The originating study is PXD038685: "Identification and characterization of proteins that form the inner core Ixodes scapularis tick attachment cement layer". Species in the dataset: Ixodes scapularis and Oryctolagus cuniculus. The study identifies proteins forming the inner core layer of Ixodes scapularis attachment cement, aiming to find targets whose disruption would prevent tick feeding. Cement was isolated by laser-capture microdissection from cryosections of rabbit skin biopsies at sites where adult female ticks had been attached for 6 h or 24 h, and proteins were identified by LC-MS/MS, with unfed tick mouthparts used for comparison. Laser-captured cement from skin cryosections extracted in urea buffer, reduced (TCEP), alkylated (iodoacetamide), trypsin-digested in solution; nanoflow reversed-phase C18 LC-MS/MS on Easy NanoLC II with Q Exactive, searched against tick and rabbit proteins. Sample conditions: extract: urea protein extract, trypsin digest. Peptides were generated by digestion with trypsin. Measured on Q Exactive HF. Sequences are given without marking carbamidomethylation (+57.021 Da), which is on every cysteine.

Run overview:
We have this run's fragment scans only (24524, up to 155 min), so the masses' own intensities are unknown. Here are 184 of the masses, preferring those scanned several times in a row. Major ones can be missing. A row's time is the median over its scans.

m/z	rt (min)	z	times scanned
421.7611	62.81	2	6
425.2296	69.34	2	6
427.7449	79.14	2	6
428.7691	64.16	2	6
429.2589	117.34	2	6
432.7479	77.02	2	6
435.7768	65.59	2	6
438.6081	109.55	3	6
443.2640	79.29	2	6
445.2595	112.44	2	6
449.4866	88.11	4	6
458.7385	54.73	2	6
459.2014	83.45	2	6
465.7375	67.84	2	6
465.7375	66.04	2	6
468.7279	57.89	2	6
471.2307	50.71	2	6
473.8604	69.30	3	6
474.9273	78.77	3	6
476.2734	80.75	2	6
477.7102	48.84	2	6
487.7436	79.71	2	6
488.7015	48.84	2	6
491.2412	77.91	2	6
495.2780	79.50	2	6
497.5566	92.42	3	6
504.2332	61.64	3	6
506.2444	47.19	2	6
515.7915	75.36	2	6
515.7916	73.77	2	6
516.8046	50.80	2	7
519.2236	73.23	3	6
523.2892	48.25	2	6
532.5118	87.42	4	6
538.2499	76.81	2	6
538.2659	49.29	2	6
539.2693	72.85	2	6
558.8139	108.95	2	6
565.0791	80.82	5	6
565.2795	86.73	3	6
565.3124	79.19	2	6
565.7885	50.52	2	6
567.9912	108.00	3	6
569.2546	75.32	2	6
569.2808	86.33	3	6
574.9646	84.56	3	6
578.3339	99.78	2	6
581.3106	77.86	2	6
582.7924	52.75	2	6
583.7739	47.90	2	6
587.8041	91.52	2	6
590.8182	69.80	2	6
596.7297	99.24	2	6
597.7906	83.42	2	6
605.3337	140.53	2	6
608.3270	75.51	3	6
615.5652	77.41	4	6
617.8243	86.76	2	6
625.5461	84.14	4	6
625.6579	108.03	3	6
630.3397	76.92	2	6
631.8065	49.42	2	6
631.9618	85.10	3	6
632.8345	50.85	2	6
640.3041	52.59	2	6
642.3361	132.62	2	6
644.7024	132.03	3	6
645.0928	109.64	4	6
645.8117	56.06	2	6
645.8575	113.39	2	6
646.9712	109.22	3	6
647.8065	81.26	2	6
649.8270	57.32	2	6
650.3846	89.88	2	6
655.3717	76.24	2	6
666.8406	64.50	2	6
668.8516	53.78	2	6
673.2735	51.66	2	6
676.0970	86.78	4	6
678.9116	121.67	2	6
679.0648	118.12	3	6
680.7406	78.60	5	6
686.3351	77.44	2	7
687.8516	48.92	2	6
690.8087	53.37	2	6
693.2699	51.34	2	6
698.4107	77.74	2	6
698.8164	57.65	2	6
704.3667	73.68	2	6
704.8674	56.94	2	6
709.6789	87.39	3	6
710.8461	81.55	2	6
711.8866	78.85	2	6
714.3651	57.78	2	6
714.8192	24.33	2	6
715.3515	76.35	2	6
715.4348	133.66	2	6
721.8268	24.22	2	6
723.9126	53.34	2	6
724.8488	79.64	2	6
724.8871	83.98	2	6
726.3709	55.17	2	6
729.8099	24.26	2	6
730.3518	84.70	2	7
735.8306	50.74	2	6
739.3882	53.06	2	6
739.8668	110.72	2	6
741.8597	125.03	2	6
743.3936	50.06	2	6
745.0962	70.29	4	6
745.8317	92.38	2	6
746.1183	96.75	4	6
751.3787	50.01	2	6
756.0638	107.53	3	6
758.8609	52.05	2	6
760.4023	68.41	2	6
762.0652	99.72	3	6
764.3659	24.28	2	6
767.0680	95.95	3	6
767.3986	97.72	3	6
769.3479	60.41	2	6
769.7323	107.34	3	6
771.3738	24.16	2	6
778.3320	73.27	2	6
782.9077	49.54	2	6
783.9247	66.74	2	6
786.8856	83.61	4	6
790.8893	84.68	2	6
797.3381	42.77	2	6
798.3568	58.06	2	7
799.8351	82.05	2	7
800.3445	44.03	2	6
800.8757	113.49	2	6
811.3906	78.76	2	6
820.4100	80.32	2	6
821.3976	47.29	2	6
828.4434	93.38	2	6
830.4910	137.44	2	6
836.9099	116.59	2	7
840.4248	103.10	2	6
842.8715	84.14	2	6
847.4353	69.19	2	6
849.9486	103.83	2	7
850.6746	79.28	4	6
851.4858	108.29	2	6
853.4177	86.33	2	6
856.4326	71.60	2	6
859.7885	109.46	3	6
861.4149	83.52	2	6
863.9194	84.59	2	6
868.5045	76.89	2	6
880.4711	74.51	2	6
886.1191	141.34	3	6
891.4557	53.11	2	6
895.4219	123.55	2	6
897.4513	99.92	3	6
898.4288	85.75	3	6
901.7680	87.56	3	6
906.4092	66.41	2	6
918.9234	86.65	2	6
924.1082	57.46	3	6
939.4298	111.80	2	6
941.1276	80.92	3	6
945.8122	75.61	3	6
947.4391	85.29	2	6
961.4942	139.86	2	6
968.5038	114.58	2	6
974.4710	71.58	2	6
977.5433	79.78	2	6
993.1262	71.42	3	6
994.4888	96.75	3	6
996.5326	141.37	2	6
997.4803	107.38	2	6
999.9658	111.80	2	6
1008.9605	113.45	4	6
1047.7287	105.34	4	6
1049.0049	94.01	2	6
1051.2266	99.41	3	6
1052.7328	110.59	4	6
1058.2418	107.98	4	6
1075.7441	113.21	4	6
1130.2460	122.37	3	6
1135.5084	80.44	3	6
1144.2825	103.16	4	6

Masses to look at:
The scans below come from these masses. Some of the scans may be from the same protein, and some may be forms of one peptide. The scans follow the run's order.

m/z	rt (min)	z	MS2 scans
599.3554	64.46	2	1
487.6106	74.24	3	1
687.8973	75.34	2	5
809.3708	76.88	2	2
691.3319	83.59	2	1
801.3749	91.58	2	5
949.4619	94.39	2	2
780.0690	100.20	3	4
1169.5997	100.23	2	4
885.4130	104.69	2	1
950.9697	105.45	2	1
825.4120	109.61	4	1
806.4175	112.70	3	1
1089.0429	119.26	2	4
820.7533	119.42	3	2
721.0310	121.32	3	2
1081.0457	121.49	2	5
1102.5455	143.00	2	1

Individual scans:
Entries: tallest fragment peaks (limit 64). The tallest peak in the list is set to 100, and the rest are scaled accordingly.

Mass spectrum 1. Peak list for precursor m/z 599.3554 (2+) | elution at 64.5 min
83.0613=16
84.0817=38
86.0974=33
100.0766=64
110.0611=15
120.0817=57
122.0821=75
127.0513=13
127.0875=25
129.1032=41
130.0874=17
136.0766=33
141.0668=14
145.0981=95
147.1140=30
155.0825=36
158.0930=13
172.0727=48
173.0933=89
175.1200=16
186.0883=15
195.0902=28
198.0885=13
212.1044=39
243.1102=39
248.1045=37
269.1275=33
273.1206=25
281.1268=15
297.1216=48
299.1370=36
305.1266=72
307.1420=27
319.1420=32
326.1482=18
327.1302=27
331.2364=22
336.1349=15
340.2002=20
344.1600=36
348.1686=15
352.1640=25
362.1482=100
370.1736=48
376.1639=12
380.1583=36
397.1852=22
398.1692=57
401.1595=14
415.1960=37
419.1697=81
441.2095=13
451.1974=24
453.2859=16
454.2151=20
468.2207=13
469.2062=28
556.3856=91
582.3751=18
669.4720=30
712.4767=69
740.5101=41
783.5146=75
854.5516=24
Peptide: ATGNAALPK[+43.0058]ALK, 0.40 / another sequence or form, 0.60
From: Putative vitellogenin-2 (A0A4D5RG15), if the peptide is right
Explained peaks:
y1	147.1140
y3	331.2364
y6	712.4767
y7	783.5146
y8	854.5516
b2	173.0933
b4	344.1600
b5	415.1960
y1-H2O	129.1032
y1-NH3	130.0874
b2-H2O	155.0825
b3-H2O	212.1044
b4-H2O	326.1482
b4-NH3	327.1302
b5-H2O	397.1852
b5-NH3	398.1692
b6-H2O	468.2207
b6-NH3	469.2062
a2	145.0981
int. GNA	243.1102
int. TGN	273.1206
int. PK[+43.0058]A	340.2002
int. ALPK[+43.0058]	453.2859
Imm-K-NH3	84.0817
Imm-L/I	86.0974

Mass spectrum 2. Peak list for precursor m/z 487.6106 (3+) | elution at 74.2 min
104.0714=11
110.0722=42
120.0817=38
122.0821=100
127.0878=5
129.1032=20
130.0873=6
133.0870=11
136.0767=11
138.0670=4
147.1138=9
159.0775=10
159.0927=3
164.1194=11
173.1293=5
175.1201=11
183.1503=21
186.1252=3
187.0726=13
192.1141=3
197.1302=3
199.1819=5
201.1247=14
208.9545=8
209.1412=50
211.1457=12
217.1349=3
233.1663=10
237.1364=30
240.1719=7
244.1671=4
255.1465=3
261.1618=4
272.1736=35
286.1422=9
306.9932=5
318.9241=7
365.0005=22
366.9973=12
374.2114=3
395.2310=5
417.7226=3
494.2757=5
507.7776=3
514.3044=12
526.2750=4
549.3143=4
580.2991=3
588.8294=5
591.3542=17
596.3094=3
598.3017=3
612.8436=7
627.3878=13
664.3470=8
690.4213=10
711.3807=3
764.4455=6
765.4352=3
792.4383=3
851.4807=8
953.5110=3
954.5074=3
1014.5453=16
Peptide: HVPLYSHLLEPR, 0.45 / HVPIYSHLLEPR, 0.45 / HVPLYSHILEPR, 0.10
These differ only by I and L, which have the same mass.
From: Putative vitellogenin-2 (A0A4D5RG15)
Explained peaks (best match):
y1	175.1201
y2	272.1736
y4	514.3044
y5	627.3878
y6	764.4455
y7	851.4807
y8	1014.5453
y8++	507.7776
y10++	612.8436
b2	237.1364
b7++	417.7226
y2-NH3	255.1465
y6-NH3++	374.2114
a2	209.1412
int. PLYSH	598.3017
Imm-H	110.0722
Imm-Y	136.0767

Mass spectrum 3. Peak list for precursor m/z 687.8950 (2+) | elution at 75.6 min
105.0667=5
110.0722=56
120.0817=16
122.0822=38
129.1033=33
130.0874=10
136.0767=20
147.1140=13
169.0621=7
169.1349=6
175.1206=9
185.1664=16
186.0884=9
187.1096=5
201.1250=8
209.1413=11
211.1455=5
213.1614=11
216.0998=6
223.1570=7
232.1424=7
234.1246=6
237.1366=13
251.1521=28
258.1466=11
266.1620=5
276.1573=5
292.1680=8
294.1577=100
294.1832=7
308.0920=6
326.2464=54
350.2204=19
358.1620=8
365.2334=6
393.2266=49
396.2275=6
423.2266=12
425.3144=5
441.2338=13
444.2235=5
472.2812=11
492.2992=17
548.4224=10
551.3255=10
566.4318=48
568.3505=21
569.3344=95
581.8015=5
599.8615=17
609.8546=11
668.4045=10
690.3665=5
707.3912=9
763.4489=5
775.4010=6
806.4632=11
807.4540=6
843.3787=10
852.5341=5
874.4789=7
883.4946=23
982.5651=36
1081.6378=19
Peptide: [+43.0058]-LHVVSQVPPVEK, 0.85 / another sequence or form, 0.15
From: Putative vitellogenin-2 (A0A4D5RG15)
Explained peaks:
y1	147.1140
y2	276.1573
y4	472.2812
y5	569.3344
y6	668.4045
y8	883.4946
y9	982.5651
y10	1081.6378
y11++	609.8546
b2	294.1577
b3	393.2266
b4	492.2992
b6	707.3912
b7	806.4632
y1-NH3	130.0874
y2-H2O	258.1466
y5-H2O	551.3255
b6-NH3	690.3665
a1	129.1033
a2	266.1620
a3	365.2334
int. VS	187.1096
int. HV-CO	209.1413
int. SQ	216.0998
int. HV	237.1366
int. VPP	294.1832
int. PPVE	423.2266
Imm-H	110.0722

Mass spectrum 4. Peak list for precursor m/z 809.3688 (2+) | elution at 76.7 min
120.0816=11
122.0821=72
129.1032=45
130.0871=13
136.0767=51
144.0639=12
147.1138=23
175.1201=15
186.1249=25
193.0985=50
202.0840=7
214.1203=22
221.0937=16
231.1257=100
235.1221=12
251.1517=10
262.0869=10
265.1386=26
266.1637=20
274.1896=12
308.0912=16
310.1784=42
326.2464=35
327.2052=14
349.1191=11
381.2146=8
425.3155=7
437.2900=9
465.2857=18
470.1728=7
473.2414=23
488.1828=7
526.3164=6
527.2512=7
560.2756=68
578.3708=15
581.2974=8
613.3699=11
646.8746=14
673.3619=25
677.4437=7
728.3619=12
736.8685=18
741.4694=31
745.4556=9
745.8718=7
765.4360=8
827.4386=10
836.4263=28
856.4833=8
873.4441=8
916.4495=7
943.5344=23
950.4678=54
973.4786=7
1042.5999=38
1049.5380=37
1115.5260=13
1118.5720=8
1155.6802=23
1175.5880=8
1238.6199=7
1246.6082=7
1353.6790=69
Peptide: GYSNM[+15.9949]VNYISYYK, 0.99
From: Putative vitellogenin-2 (A0A4D5RG15)
Explained peaks:
y1	147.1138
y2	310.1784
y3	473.2414
y4	560.2756
y5	673.3619
y6	836.4263
y7	950.4678
y8	1049.5380
b2	221.0937
y1-H2O	129.1032
y1-NH3	130.0871
a2	193.0985
int. SNM[+15.9949]	349.1191
int. YISY	527.2512
Imm-Y	136.0767

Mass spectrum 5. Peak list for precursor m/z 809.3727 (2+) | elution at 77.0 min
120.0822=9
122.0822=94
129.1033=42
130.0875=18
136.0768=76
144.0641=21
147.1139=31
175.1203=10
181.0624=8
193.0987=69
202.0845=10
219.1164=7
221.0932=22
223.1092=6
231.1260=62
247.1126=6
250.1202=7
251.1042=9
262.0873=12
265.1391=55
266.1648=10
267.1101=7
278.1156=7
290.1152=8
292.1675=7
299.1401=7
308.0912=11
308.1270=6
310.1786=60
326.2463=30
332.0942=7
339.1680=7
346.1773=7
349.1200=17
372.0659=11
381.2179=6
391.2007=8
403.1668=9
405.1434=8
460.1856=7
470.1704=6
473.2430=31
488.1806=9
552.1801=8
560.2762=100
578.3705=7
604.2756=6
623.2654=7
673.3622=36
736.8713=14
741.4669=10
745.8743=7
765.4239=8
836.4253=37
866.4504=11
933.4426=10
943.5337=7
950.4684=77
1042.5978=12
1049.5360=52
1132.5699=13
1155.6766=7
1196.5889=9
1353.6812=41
Same precursor as scan 4 and at about the same time. Recurring here: that scan's y1, y2, y3, y4, y5, y6, y7 and y8.
Peptide: GYSNM[+15.9949]VNYISYYK, 0.99
From: Putative vitellogenin-2 (A0A4D5RG15)
Explained peaks:
y1	147.1139
y2	310.1786
y3	473.2430
y4	560.2762
y5	673.3622
y6	836.4253
y7	950.4684
y8	1049.5360
b2	221.0932
b3	308.1270
y1-H2O	129.1033
y1-NH3	130.0875
y2-H2O	292.1675
y7-NH3	933.4426
y9-CH4SO	1132.5699
b3-H2O	290.1152
b4-NH3	405.1434
b5-NH3	552.1801
b6-CH4SO	604.2756
a2	193.0987
int. SN	202.0845
int. M[+15.9949]V-CO	219.1164
int. YS-CO	223.1092
int. M[+15.9949]V	247.1126
int. NY-CO	250.1202
int. YS	251.1042
int. NM[+15.9949]	262.0873
int. NY	278.1156
int. SNM[+15.9949]	349.1200
int. NYI	391.2007
Imm-Y	136.0768

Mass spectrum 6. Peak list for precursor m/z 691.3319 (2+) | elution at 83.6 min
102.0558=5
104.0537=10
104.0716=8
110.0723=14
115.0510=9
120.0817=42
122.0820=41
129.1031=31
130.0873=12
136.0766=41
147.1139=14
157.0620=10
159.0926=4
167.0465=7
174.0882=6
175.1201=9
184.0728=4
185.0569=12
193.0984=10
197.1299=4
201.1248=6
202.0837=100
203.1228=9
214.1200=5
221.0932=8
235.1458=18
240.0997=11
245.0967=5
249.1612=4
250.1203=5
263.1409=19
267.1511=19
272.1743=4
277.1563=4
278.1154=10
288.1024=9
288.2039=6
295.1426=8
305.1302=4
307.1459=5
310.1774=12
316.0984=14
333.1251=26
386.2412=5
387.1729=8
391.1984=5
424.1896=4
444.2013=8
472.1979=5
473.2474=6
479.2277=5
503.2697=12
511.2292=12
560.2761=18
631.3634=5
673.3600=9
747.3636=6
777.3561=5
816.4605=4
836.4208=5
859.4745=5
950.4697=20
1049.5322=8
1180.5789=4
Compared with scan 4, the neutral mass is about 236.07 Da lighter. Shared peaks include scan 4's y1, y2, y3, y4, y5, y6, y7 and y8.
Peptide: SNMVNYISYYK, 0.99
From: Putative vitellogenin-2 (A0A4D5RG15)
Explained peaks:
y1	147.1139
y2	310.1774
y3	473.2474
y4	560.2761
y5	673.3600
y6	836.4208
y7	950.4697
y8	1049.5322
y9	1180.5789
b2	202.0837
b3	333.1251
y1-H2O	129.1031
y1-NH3	130.0873
b2-H2O	184.0728
b2-NH3	185.0569
b3-NH3	316.0984
a2	174.0882
a3	305.1302
int. IS	201.1248
int. VN	214.1200
int. YI-CO	249.1612
int. NY-CO	250.1203
int. YI	277.1563
int. NY	278.1154
int. NYI	391.1984
Imm-M	104.0537
Imm-Y	136.0766

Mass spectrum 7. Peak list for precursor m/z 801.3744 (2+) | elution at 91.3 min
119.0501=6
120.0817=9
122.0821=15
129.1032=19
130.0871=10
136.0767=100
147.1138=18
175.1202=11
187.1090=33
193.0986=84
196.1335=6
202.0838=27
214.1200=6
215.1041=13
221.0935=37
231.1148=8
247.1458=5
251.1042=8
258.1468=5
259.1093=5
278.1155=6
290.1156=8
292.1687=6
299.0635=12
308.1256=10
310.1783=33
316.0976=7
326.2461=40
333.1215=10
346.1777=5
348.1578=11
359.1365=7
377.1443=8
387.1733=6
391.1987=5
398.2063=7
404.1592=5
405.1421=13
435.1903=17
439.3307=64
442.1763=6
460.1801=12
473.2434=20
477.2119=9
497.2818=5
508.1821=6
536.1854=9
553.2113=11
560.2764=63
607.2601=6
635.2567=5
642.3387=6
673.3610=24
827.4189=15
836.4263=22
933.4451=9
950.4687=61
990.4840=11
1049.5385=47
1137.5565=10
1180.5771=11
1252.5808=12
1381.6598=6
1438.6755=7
Relative to scan 4, this peptide measures about 15.99 Da lighter. The peaks in common include scan 4's y1, y2, y3, y4, y5, y6, y7 and y8.
Peptide: GYSNMVNYISYYK, 0.99
From: Putative vitellogenin-2 (A0A4D5RG15)
Explained peaks:
y1	147.1138
y2	310.1783
y3	473.2434
y4	560.2764
y5	673.3610
y6	836.4263
y7	950.4687
y8	1049.5385
y9	1180.5771
y11	1381.6598
b2	221.0935
b3	308.1256
b5	553.2113
y1-H2O	129.1032
y1-NH3	130.0871
y2-H2O	292.1687
y7-NH3	933.4451
b3-H2O	290.1156
b4-H2O	404.1592
b4-NH3	405.1421
b5-NH3	536.1854
b6-NH3	635.2567
a2	193.0986
int. SN	202.0838
int. VN	214.1200
int. YS	251.1042
int. NY	278.1155
int. NYI	391.1987
Imm-Y	136.0767

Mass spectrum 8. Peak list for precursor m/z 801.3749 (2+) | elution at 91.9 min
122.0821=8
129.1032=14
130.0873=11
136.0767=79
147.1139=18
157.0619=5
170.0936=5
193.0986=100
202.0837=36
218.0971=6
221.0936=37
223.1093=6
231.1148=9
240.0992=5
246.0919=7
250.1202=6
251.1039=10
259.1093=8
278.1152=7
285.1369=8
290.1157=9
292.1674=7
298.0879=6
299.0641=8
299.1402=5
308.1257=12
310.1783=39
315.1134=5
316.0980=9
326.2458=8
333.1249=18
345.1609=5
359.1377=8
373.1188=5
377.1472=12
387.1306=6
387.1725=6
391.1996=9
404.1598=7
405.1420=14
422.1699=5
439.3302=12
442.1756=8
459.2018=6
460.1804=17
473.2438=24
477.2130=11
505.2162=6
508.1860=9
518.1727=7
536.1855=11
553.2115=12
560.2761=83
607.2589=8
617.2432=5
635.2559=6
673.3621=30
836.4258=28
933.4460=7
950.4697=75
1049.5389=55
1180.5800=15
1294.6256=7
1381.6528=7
Same precursor as scan 7. Recurring here: scan 7's y3, y4, y5, y6, y7, y8, y9 and y11.
Peptide: GYSNMVNYISYYK, 0.99
From: Putative vitellogenin-2 (A0A4D5RG15)
Explained peaks:
y1	147.1139
y2	310.1783
y3	473.2438
y4	560.2761
y5	673.3621
y6	836.4258
y7	950.4697
y8	1049.5389
y9	1180.5800
y10	1294.6256
y11	1381.6528
b2	221.0936
b3	308.1257
b4	422.1699
b5	553.2115
y1-H2O	129.1032
y1-NH3	130.0873
y2-H2O	292.1674
y7-NH3	933.4460
b3-H2O	290.1157
b4-H2O	404.1598
b4-NH3	405.1420
b5-NH3	536.1855
b6-NH3	635.2559
a2	193.0986
int. SN	202.0837
int. NM-CO	218.0971
int. YS-CO	223.1093
int. NM	246.0919
int. NY-CO	250.1202
int. YS	251.1039
int. NY	278.1152
int. SNM-H2O	315.1134
int. SNM	333.1249
int. NMV	345.1609
int. NYI	391.1996
Imm-Y	136.0767

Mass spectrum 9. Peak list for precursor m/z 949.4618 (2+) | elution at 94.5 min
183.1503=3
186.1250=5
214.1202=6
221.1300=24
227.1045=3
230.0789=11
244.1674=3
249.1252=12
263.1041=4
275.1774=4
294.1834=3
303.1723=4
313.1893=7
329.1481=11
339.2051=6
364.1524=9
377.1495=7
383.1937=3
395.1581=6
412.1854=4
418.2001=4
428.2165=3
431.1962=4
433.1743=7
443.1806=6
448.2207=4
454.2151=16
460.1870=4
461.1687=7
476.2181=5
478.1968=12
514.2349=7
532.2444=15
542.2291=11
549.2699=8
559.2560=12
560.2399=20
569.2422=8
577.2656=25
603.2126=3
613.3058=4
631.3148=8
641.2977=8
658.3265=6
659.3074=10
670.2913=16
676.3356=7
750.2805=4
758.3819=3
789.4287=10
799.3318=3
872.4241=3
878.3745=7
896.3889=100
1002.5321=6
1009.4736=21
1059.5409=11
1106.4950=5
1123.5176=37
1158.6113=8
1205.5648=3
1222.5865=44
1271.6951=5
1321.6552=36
Peptide: TFDNVVVNLPETDCFK, 0.99
From: Putative vitellogenin-2 (A0A4D5RG15)
Explained peaks:
y2	294.1834
y3	454.2151
y4	569.2422
y5	670.2913
y6	799.3318
y7	896.3889
y8	1009.4736
y9	1123.5176
y10	1222.5865
y11	1321.6552
b2	249.1252
b3	364.1524
b4	478.1968
b5	577.2656
b6	676.3356
b9	1002.5321
y7-H2O	878.3745
y9-NH3	1106.4950
y10-NH3	1205.5648
b4-H2O	460.1870
b4-NH3	461.1687
b5-H2O	559.2560
b5-NH3	560.2399
b6-H2O	658.3265
b6-NH3	659.3074
b7-NH3	758.3819
b8-NH3	872.4241
a2	221.1300
a5	549.2699
int. NV-CO	186.1250
int. NV	214.1202
int. PE	227.1045
int. DN	230.0789
int. FD	263.1041
int. NVV	313.1893
int. DNV	329.1481
int. FDN	377.1495
int. DNVV	428.2165
int. PETD	443.1806
int. FDNV	476.2181
int. PETDC	603.2126
int. PETDCF	750.2805

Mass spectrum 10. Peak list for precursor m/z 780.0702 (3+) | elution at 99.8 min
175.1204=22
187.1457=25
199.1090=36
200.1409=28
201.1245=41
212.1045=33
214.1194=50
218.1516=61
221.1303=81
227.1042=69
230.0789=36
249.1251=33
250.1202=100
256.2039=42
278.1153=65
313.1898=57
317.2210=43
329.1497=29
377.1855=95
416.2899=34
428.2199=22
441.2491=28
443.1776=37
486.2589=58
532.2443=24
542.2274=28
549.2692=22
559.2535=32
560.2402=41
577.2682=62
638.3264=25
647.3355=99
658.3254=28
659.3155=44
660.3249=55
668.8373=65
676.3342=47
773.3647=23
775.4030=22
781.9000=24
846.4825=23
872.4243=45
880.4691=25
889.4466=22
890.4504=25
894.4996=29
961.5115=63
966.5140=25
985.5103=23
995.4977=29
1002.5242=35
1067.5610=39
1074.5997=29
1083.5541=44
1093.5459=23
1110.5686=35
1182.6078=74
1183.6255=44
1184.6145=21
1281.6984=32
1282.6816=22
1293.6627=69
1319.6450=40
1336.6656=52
Relative to scan 9, the neutral mass is about 440.28 Da heavier. Shared peaks include that scan's b2, b5, b6 and b9. Moved by the same mass: scan 9's y3 to 894.4996 (y7 here), y5 to 1110.5686 (y9 here), y7 to 1336.6656 (y11 here).
Peptide: TFDNVVVNLPETDCFK[+43.0058]VVAK, 0.90
From: Putative vitellogenin-2 (A0A4D5RG15)
Explained peaks:
y2	218.1516
y3	317.2210
y4	416.2899
y7	894.4996
y9	1110.5686
y11	1336.6656
y11++	668.8373
b2	249.1251
b5	577.2682
b6	676.3342
b7	775.4030
b8	889.4466
b9	1002.5242
y2-H2O	200.1409
y2-NH3	201.1245
y9-NH3	1093.5459
y11-NH3	1319.6450
y11-NH3++	660.3249
b5-H2O	559.2535
b5-NH3	560.2402
b6-H2O	658.3254
b8-NH3	872.4243
b9-NH3	985.5103
a2	221.1303
a5	549.2692
int. NVV	313.1898
int. DNV	329.1497
int. DNVV	428.2199
int. PETD	443.1776
b8 13C	890.4504

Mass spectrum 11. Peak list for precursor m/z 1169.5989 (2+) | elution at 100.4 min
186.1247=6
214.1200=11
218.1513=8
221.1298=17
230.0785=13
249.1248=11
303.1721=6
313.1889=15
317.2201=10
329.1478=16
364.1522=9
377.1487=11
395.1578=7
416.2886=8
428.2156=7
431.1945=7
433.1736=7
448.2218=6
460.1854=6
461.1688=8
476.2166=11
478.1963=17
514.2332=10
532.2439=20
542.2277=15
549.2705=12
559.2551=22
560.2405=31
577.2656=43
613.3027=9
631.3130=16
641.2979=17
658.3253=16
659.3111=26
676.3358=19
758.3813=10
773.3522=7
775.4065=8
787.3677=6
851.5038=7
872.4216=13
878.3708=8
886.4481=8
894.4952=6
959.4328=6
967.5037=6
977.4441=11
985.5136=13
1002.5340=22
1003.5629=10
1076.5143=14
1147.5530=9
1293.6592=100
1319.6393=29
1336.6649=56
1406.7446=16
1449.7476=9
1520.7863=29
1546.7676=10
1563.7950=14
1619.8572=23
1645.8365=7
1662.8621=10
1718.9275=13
The same neutral mass as scan 10, at another charge. The peaks in common include that scan's b6, b7, b9, y2, y3, y4, y7 and y11.
Peptide: TFDNVVVNLPETDCFK[+43.0058]VVAK, 0.90
From: Putative vitellogenin-2 (A0A4D5RG15)
Explained peaks:
y2	218.1513
y3	317.2201
y4	416.2886
y7	894.4952
y11	1336.6649
y12	1449.7476
y13	1563.7950
y14	1662.8621
b2	249.1248
b3	364.1522
b4	478.1963
b5	577.2656
b6	676.3358
b7	775.4065
b9	1002.5340
y11-NH3	1319.6393
y13-NH3	1546.7676
y14-NH3	1645.8365
b4-H2O	460.1854
b4-NH3	461.1688
b5-H2O	559.2551
b5-NH3	560.2405
b6-H2O	658.3253
b6-NH3	659.3111
b7-NH3	758.3813
b8-NH3	872.4216
b9-NH3	985.5136
a2	221.1298
a5	549.2705
int. NV-CO	186.1247
int. NV	214.1200
int. DN	230.0785
int. NVV	313.1889
int. DNV	329.1478
int. FDN	377.1487
int. DNVV	428.2156
int. FDNV	476.2166

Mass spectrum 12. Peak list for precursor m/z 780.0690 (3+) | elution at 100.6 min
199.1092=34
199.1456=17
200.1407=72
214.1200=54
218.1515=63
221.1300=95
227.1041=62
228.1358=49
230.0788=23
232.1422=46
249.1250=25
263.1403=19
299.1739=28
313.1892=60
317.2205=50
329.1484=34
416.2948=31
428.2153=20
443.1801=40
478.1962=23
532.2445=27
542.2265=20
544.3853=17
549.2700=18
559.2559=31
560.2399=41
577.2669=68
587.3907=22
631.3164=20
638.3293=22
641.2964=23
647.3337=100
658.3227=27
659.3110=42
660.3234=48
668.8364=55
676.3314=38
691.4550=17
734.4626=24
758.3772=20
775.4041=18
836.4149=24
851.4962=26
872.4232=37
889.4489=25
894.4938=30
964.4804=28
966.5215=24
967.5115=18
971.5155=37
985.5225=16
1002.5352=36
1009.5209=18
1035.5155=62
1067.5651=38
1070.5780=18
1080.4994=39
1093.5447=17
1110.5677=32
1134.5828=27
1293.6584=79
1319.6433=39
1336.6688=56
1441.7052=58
The same neutral mass as scan 11, in a different charge state and at about the same time. The peaks in common include that scan's b5, b6, b7, b9, y2, y3, y7 and y11.
Peptide: TFDNVVVNLPETDCFK[+43.0058]VVAK, 0.90
From: Putative vitellogenin-2 (A0A4D5RG15)
Explained peaks:
y2	218.1515
y3	317.2205
y5	587.3907
y6	734.4626
y7	894.4938
y8	1009.5209
y9	1110.5677
y11	1336.6688
y11++	668.8364
b2	249.1250
b4	478.1962
b5	577.2669
b6	676.3314
b7	775.4041
b8	889.4489
b9	1002.5352
y2-H2O	200.1407
y9-NH3	1093.5447
y11-NH3	1319.6433
y11-NH3++	660.3234
b5-H2O	559.2559
b5-NH3	560.2399
b6-H2O	658.3227
b6-NH3	659.3110
b7-NH3	758.3772
b8-NH3	872.4232
a2	221.1300
a5	549.2700
int. PE-CO	199.1092
int. VV	199.1456
int. NV	214.1200
int. PE	227.1041
int. NL	228.1358
int. DN	230.0788
int. NVV	313.1892
int. DNV	329.1484
int. DNVV	428.2153
int. PETD	443.1801

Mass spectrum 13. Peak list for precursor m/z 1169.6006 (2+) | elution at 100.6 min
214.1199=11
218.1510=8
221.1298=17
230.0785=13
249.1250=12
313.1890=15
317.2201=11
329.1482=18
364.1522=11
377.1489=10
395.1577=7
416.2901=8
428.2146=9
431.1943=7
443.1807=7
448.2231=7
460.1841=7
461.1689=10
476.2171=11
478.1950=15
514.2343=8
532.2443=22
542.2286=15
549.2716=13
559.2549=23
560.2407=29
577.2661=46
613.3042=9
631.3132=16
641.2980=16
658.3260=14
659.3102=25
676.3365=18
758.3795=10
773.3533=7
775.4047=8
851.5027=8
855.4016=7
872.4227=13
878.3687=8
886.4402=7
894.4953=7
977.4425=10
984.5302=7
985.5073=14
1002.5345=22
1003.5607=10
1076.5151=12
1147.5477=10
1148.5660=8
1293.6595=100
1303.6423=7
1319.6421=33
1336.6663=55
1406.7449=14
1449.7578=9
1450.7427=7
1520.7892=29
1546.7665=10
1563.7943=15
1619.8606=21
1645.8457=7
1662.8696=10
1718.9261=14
The same neutral mass as scan 12, at another charge and at about the same time. The peaks in common include that scan's b5, b6, b7, b9, y2, y3, y7 and y11.
Peptide: TFDNVVVNLPETDCFK[+43.0058]VVAK, 0.90
From: Putative vitellogenin-2 (A0A4D5RG15)
Explained peaks:
y2	218.1510
y3	317.2201
y4	416.2901
y7	894.4953
y11	1336.6663
y12	1449.7578
y13	1563.7943
y14	1662.8696
b2	249.1250
b3	364.1522
b4	478.1950
b5	577.2661
b6	676.3365
b7	775.4047
b9	1002.5345
y11-NH3	1319.6421
y13-NH3	1546.7665
y14-NH3	1645.8457
b4-H2O	460.1841
b4-NH3	461.1689
b5-H2O	559.2549
b5-NH3	560.2407
b6-H2O	658.3260
b6-NH3	659.3102
b7-NH3	758.3795
b8-NH3	872.4227
b9-H2O	984.5302
b9-NH3	985.5073
a2	221.1298
a5	549.2716
int. NV	214.1199
int. DN	230.0785
int. NVV	313.1890
int. DNV	329.1482
int. FDN	377.1489
int. DNVV	428.2146
int. PETD	443.1807
int. FDNV	476.2171

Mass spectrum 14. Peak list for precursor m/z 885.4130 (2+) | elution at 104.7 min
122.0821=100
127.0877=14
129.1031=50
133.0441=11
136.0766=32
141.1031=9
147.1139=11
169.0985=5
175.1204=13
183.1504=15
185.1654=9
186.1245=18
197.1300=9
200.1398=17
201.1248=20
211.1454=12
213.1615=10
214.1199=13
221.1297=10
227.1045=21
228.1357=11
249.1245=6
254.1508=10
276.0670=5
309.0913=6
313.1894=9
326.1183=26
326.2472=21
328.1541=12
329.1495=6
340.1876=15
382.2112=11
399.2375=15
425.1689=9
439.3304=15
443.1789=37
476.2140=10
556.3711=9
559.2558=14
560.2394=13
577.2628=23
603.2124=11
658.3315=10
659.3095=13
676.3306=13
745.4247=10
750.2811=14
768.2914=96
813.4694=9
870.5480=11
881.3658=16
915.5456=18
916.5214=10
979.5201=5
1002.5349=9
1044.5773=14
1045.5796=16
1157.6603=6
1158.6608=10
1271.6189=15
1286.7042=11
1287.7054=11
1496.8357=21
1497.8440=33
Relative to scan 9, the neutral mass is about 128.10 Da lighter. Shared peaks include scan 9's b2, b5, b6 and b9. Moved by the same mass: that scan's y3 to 326.1183 (y2 here), y7 to 768.2914 (y6 here), y8 to 881.3658 (y7 here).
Peptide: TFDNVVVNLPETDCF, 0.90
From: Putative vitellogenin-2 (A0A4D5RG15)
Explained peaks:
y2	326.1183
y6	768.2914
y7	881.3658
b2	249.1245
b5	577.2628
b6	676.3306
b9	1002.5349
y6-H2O	750.2811
b5-H2O	559.2558
b5-NH3	560.2394
b6-H2O	658.3315
b6-NH3	659.3095
a2	221.1297
int. NVV	313.1894
int. PET	328.1541
int. DNV	329.1495
int. LPE	340.1876
int. PETD	443.1789
int. FDNV	476.2140
int. PETDC	603.2124
Imm-C(cam)	133.0441

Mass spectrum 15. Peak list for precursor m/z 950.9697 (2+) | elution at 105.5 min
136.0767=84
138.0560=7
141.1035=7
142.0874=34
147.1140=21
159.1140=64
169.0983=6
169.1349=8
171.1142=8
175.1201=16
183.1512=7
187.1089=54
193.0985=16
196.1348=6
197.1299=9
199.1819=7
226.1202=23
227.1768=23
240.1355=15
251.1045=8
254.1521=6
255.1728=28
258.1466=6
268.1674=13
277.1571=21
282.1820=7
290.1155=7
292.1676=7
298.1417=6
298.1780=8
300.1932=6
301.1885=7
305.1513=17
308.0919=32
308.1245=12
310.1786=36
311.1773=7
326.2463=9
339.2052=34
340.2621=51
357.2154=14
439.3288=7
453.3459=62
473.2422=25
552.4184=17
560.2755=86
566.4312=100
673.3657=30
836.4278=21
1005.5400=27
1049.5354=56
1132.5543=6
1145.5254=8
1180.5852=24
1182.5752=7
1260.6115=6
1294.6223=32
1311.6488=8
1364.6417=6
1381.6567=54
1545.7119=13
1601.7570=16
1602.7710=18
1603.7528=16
Relative to scan 8, the neutral mass is about 299.19 Da heavier. The peaks in common include that scan's y3, y4, y5, y6, y8, y9, y10 and y11.
Peptide: SVLGYSNMVNYISYYK, 0.99
From: Putative vitellogenin-2 (A0A4D5RG15)
Explained peaks:
y1	147.1140
y2	310.1786
y3	473.2422
y4	560.2755
y5	673.3657
y6	836.4278
y8	1049.5354
y9	1180.5852
y10	1294.6223
y11	1381.6567
y13	1601.7570
b2	187.1089
b3	300.1932
b4	357.2154
y2-H2O	292.1676
y11-NH3	1364.6417
b2-H2O	169.0983
b3-H2O	282.1820
b4-H2O	339.2052
a2	159.1140
int. LG	171.1142
int. YS	251.1045
int. YI	277.1571
int. GYS-H2O	290.1155
int. GYS	308.1245
Imm-Y	136.0767
y13 13C	1602.7710

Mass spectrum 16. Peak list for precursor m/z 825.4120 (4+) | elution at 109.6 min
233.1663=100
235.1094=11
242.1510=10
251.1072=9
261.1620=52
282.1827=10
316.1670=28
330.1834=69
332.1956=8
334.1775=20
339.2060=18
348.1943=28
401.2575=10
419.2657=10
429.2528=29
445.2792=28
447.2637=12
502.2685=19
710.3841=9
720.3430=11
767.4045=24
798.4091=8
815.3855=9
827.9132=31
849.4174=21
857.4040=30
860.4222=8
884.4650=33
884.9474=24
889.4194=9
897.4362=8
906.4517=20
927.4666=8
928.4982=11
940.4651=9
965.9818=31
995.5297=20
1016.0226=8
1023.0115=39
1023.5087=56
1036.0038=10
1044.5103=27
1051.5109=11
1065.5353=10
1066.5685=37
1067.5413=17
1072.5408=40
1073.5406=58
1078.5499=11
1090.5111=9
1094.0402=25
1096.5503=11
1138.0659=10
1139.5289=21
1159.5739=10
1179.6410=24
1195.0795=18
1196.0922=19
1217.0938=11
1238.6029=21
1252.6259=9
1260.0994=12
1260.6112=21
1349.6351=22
Peptide: none found

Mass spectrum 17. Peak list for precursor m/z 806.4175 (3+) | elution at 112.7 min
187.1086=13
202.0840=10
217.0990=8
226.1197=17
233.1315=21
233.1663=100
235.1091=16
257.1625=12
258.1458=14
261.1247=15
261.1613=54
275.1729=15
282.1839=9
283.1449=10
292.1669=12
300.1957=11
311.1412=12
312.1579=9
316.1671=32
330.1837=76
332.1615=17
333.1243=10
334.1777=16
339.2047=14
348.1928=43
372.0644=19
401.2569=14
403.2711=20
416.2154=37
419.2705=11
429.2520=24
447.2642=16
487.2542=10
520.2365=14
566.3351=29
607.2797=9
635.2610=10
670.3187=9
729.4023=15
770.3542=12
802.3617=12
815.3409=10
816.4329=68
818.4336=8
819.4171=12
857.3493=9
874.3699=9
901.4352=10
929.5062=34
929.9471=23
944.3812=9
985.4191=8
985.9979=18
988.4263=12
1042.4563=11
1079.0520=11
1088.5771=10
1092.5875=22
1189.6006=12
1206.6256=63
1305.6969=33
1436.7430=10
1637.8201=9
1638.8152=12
Peptide: IFSVLGYSNMVNYISYYKQK, 0.99
From: Putative vitellogenin-2 (A0A4D5RG15)
Explained peaks:
y2	275.1729
y3	403.2711
y4	566.3351
y5	729.4023
y6	816.4329
y7	929.5062
y8	1092.5875
y9	1206.6256
y10	1305.6969
y11	1436.7430
y13	1637.8201
y13++	819.4171
y16++	985.9979
y18++	1079.0520
b2	261.1613
b3	348.1928
b4	447.2642
y2-H2O	257.1625
y2-NH3	258.1458
y9-NH3	1189.6006
b3-H2O	330.1837
b4-H2O	429.2520
a2	233.1663
a4	419.2705
int. SV	187.1086
int. SN	202.0840
int. FS-H2O	217.0990
int. FS	235.1091
int. SVL-H2O	282.1839
int. YK	292.1669
int. SVL	300.1957
int. FSV-H2O	316.1671
int. SNM	333.1243
int. FSV	334.1777
y13 13C	1638.8152

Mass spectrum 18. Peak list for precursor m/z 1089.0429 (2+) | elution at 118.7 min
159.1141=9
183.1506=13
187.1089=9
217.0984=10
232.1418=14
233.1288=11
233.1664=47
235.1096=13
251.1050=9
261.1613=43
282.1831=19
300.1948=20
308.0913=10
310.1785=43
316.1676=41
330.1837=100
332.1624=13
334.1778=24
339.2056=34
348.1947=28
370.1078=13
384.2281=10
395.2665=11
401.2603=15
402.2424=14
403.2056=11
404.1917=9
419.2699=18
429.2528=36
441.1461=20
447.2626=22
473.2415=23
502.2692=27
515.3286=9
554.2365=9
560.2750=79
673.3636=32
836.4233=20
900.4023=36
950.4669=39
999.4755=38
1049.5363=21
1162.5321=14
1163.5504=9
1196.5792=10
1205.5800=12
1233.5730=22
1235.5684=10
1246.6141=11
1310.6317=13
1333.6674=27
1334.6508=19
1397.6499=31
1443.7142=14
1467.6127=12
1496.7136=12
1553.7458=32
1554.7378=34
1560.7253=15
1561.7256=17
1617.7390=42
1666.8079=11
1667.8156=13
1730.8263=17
Compared with scan 5, this peptide measures about 559.34 Da heavier. Shared peaks include scan 5's y2, y3, y4, y5, y6, y7 and y8.
Peptide: IFSVLGYSNM[+15.9949]VNYISYYK, 0.99
From: Putative vitellogenin-2 (A0A4D5RG15)
Explained peaks:
y2	310.1785
y3	473.2415
y4	560.2750
y5	673.3636
y6	836.4233
y7	950.4669
y8	1049.5363
y9	1196.5792
y10	1310.6317
y11	1397.6499
y12	1560.7253
y13	1617.7390
y14	1730.8263
b2	261.1613
b3	348.1947
b4	447.2626
y10-CH4SO	1246.6141
y12-CH4SO	1496.7136
y13-CH4SO	1553.7458
b3-H2O	330.1837
b4-H2O	429.2528
a2	233.1664
a4	419.2699
int. SV-CO	159.1141
int. SV	187.1089
int. FS-H2O	217.0984
int. FS	235.1096
int. YS	251.1050
int. SVL-H2O	282.1831
int. SVL	300.1948
int. FSV-H2O	316.1676
int. FSV	334.1778
y13-CH4SO 13C	1554.7378
y12 13C	1561.7256

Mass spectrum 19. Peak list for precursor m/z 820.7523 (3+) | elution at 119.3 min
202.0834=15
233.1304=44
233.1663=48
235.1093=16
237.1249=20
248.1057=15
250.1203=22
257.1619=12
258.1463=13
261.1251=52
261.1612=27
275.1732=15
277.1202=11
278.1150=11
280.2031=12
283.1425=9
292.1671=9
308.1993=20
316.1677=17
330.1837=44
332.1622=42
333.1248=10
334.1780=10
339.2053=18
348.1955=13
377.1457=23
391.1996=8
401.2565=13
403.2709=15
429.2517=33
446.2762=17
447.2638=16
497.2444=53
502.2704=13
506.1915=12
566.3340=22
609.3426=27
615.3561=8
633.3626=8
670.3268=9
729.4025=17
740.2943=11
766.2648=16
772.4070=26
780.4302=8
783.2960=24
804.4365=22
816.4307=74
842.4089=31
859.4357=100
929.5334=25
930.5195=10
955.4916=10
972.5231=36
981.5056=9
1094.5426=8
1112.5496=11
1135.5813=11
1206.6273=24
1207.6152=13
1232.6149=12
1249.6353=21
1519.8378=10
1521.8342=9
Against scan 17, the neutral mass is about 43.00 Da heavier. Recurring here: that scan's b2, b3, b4 and y2. Moved by the same mass: scan 17's y3 to 446.2762, y4 to 609.3426, y5 to 772.4070, y6 to 859.4357, y7 to 972.5231.
Peptide: IFSVLGYSNMVNYISYYK[+43.0058]QK, 0.90
From: Putative vitellogenin-2 (A0A4D5RG15)
Explained peaks:
y2	275.1732
y3	446.2762
y4	609.3426
y5	772.4070
y6	859.4357
y7	972.5231
y8	1135.5813
y9	1249.6353
b2	261.1612
b3	348.1955
b4	447.2638
b7	780.4302
b9	981.5056
b10	1112.5496
y2-H2O	257.1619
y2-NH3	258.1463
y6-NH3	842.4089
y7-NH3	955.4916
y9-NH3	1232.6149
b3-H2O	330.1837
b4-H2O	429.2517
b10-H2O	1094.5426
a2	233.1663
int. SN	202.0834
int. FS	235.1093
int. NY-CO	250.1203
int. NY	278.1150
int. FSV-H2O	316.1677
int. SNM	333.1248
int. FSV	334.1780
int. NYI	391.1996

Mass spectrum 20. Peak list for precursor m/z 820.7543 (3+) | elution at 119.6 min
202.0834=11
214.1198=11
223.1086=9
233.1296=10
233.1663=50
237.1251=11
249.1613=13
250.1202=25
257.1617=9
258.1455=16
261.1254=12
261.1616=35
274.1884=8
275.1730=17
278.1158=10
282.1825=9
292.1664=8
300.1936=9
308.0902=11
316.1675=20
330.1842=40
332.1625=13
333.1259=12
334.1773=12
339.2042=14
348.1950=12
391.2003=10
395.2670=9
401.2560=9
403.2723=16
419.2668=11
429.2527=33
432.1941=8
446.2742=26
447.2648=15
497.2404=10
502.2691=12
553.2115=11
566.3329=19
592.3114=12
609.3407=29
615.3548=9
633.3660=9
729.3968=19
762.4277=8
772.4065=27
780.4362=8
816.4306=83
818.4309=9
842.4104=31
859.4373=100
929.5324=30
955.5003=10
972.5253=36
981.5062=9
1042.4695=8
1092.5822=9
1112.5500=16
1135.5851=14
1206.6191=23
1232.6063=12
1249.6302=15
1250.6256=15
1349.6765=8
Same precursor as scan 19 and at about the same time. Shared peaks include that scan's y2, y3, y4, y5, y6, y7, y8 and y9.
Peptide: IFSVLGYSNMVNYISYYK[+43.0058]QK, 0.90
From: Putative vitellogenin-2 (A0A4D5RG15)
Explained peaks:
y2	275.1730
y3	446.2742
y4	609.3407
y5	772.4065
y6	859.4373
y7	972.5253
y8	1135.5851
y9	1249.6302
b2	261.1616
b3	348.1950
b4	447.2648
b7	780.4362
b9	981.5062
b10	1112.5500
y2-H2O	257.1617
y2-NH3	258.1455
y4-NH3	592.3114
y6-NH3	842.4104
y7-NH3	955.5003
y9-NH3	1232.6063
b3-H2O	330.1842
b4-H2O	429.2527
b7-H2O	762.4277
a2	233.1663
a4	419.2668
int. SN	202.0834
int. VN	214.1198
int. NY-CO	250.1202
int. NY	278.1158
int. SVL-H2O	282.1825
int. SVL	300.1936
int. FSV-H2O	316.1675
int. SNM	333.1259
int. FSV	334.1773
int. NYI	391.2003
int. SNMV	432.1941
y9 13C	1250.6256

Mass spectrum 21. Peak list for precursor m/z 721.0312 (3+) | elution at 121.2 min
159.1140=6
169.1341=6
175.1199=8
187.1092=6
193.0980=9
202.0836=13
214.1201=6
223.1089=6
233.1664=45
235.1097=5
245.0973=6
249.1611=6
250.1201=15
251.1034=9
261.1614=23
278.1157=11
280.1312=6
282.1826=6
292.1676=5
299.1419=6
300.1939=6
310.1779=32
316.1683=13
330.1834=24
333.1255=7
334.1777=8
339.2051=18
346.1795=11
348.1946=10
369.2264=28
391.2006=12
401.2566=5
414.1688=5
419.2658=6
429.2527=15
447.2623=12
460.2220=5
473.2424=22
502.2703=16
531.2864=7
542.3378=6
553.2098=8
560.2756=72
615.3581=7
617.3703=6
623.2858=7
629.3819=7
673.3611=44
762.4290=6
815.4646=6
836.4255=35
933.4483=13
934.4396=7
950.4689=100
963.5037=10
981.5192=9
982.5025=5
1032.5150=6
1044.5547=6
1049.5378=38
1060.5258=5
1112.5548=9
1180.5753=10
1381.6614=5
Against scan 18, the neutral mass is about 16.00 Da lighter. Shared peaks include that scan's b4, y2, y3, y4, y5, y6, y7 and y8. Moved by the same mass: scan 18's y9 to 1180.5753, y11 to 1381.6614.
Peptide: IFSVLGYSNMVNYISYYK, 0.99
From: Putative vitellogenin-2 (A0A4D5RG15)
Explained peaks:
y2	310.1779
y3	473.2424
y4	560.2756
y5	673.3611
y6	836.4255
y7	950.4689
y8	1049.5378
y9	1180.5753
y11	1381.6614
b2	261.1614
b3	348.1946
b4	447.2623
b6	617.3703
b9	981.5192
b10	1112.5548
y2-H2O	292.1676
y7-NH3	933.4483
y8-NH3	1032.5150
b3-H2O	330.1834
b4-H2O	429.2527
b5-H2O	542.3378
b7-H2O	762.4290
b9-H2O	963.5037
a2	233.1664
a4	419.2658
int. SV-CO	159.1140
int. SV	187.1092
int. SN	202.0836
int. VN	214.1201
int. YS-CO	223.1089
int. FS	235.1097
int. NY-CO	250.1201
int. YS	251.1034
int. NY	278.1157
int. SVL-H2O	282.1826
int. SVL	300.1939
int. FSV-H2O	316.1683
int. SNM	333.1255
int. FSV	334.1777
int. NYI	391.2006
int. SYY	414.1688

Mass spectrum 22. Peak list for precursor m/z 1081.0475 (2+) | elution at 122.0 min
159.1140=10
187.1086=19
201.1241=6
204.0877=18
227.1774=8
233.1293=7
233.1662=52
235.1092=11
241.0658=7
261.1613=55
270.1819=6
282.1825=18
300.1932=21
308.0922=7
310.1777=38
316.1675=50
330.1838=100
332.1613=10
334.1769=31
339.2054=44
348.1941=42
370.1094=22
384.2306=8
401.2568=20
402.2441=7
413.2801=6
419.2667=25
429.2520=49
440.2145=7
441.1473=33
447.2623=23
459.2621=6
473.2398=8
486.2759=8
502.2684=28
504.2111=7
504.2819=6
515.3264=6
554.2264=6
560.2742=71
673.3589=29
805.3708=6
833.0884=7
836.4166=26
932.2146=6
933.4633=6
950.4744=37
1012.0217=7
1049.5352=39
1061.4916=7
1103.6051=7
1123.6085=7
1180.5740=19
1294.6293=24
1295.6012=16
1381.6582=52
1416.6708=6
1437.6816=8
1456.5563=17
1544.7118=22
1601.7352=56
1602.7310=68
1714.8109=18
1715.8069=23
The same neutral mass as scan 21, at another charge. The peaks in common include scan 21's y3, y4, y5, y6, y7, y8, y9 and y11.
Peptide: IFSVLGYSNMVNYISYYK, 0.99
From: Putative vitellogenin-2 (A0A4D5RG15)
Explained peaks:
y2	310.1777
y3	473.2398
y4	560.2742
y5	673.3589
y6	836.4166
y7	950.4744
y8	1049.5352
y9	1180.5740
y10	1294.6293
y11	1381.6582
y12	1544.7118
y13	1601.7352
y14	1714.8109
b2	261.1613
b3	348.1941
b4	447.2623
b3-H2O	330.1838
b4-H2O	429.2520
a2	233.1662
a4	419.2667
int. SV-CO	159.1140
int. SV	187.1086
int. IS	201.1241
int. FS	235.1092
int. VLG	270.1819
int. SVL-H2O	282.1825
int. SVL	300.1932
int. FSV-H2O	316.1675
int. FSV	334.1769
y13 13C	1602.7310
y14 13C	1715.8069

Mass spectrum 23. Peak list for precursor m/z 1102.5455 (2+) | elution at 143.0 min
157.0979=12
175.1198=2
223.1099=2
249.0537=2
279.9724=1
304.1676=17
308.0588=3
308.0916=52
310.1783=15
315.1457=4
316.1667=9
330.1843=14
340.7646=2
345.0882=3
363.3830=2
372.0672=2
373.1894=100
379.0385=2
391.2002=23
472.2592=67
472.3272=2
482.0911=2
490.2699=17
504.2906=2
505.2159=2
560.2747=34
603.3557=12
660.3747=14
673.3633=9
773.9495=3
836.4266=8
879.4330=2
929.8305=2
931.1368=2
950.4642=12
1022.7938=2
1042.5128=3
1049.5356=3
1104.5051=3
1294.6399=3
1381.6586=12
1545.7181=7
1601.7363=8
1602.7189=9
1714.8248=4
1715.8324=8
Against scan 22, this peptide measures about 43.00 Da heavier. Recurring here: scan 22's y4, y5, y6, y7, y8, y11, y13 and y14. Moved by the same mass: that scan's b3 to 391.2002, b4 to 490.2699.
Peptide: [+43.0058]-IFSVLGYSNMVNYISYYK, 0.90
From: Putative vitellogenin-2 (A0A4D5RG15)
Explained peaks:
y2	310.1783
y4	560.2747
y5	673.3633
y6	836.4266
y7	950.4642
y8	1049.5356
y11	1381.6586
y13	1601.7363
y14	1714.8248
b1	157.0979
b2	304.1676
b3	391.2002
b4	490.2699
b5	603.3557
b6	660.3747
b3-H2O	373.1894
b4-H2O	472.2592
y14 13C	1715.8324

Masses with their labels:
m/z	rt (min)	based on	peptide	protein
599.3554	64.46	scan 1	ATGNAALPK[+43.0058]ALK (only a guess)	Putative vitellogenin-2 (A0A4D5RG15), if the peptide is right
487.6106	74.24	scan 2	HVPLYSHLLEPR (I or L uncertain)	Putative vitellogenin-2 (A0A4D5RG15)
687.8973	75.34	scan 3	[+43.0058]-LHVVSQVPPVEK	Putative vitellogenin-2 (A0A4D5RG15)
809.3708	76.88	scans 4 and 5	GYSNM[+15.9949]VNYISYYK	Putative vitellogenin-2 (A0A4D5RG15)
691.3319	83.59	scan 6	SNMVNYISYYK	Putative vitellogenin-2 (A0A4D5RG15)
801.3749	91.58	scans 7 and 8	GYSNMVNYISYYK	Putative vitellogenin-2 (A0A4D5RG15)
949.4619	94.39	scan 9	TFDNVVVNLPETDCFK	Putative vitellogenin-2 (A0A4D5RG15)
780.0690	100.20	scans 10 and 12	TFDNVVVNLPETDCFK[+43.0058]VVAK	Putative vitellogenin-2 (A0A4D5RG15)
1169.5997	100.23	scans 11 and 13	TFDNVVVNLPETDCFK[+43.0058]VVAK	Putative vitellogenin-2 (A0A4D5RG15)
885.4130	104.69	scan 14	TFDNVVVNLPETDCF	Putative vitellogenin-2 (A0A4D5RG15)
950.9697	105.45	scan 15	SVLGYSNMVNYISYYK	Putative vitellogenin-2 (A0A4D5RG15)
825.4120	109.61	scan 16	unknown	-
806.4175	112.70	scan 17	IFSVLGYSNMVNYISYYKQK	Putative vitellogenin-2 (A0A4D5RG15)
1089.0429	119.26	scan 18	IFSVLGYSNM[+15.9949]VNYISYYK	Putative vitellogenin-2 (A0A4D5RG15)
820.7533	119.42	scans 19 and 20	IFSVLGYSNMVNYISYYK[+43.0058]QK	Putative vitellogenin-2 (A0A4D5RG15)
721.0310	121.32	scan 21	IFSVLGYSNMVNYISYYK	Putative vitellogenin-2 (A0A4D5RG15)
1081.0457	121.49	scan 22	IFSVLGYSNMVNYISYYK	Putative vitellogenin-2 (A0A4D5RG15)
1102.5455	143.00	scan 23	[+43.0058]-IFSVLGYSNMVNYISYYK	Putative vitellogenin-2 (A0A4D5RG15)

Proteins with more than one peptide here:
- Scans 2, 3, 4, 5, 6, 7, 8, 9, 10, 11, 12, 13, 14, 15, 17, 18, 19, 20, 21, 22 and 23: 10 peptides of Putative vitellogenin-2 (A0A4D5RG15). These scans cover residues 1294-1305, 1323-1354 and 1365-1384 of its 1537 residues. Scan 1 may belong here too.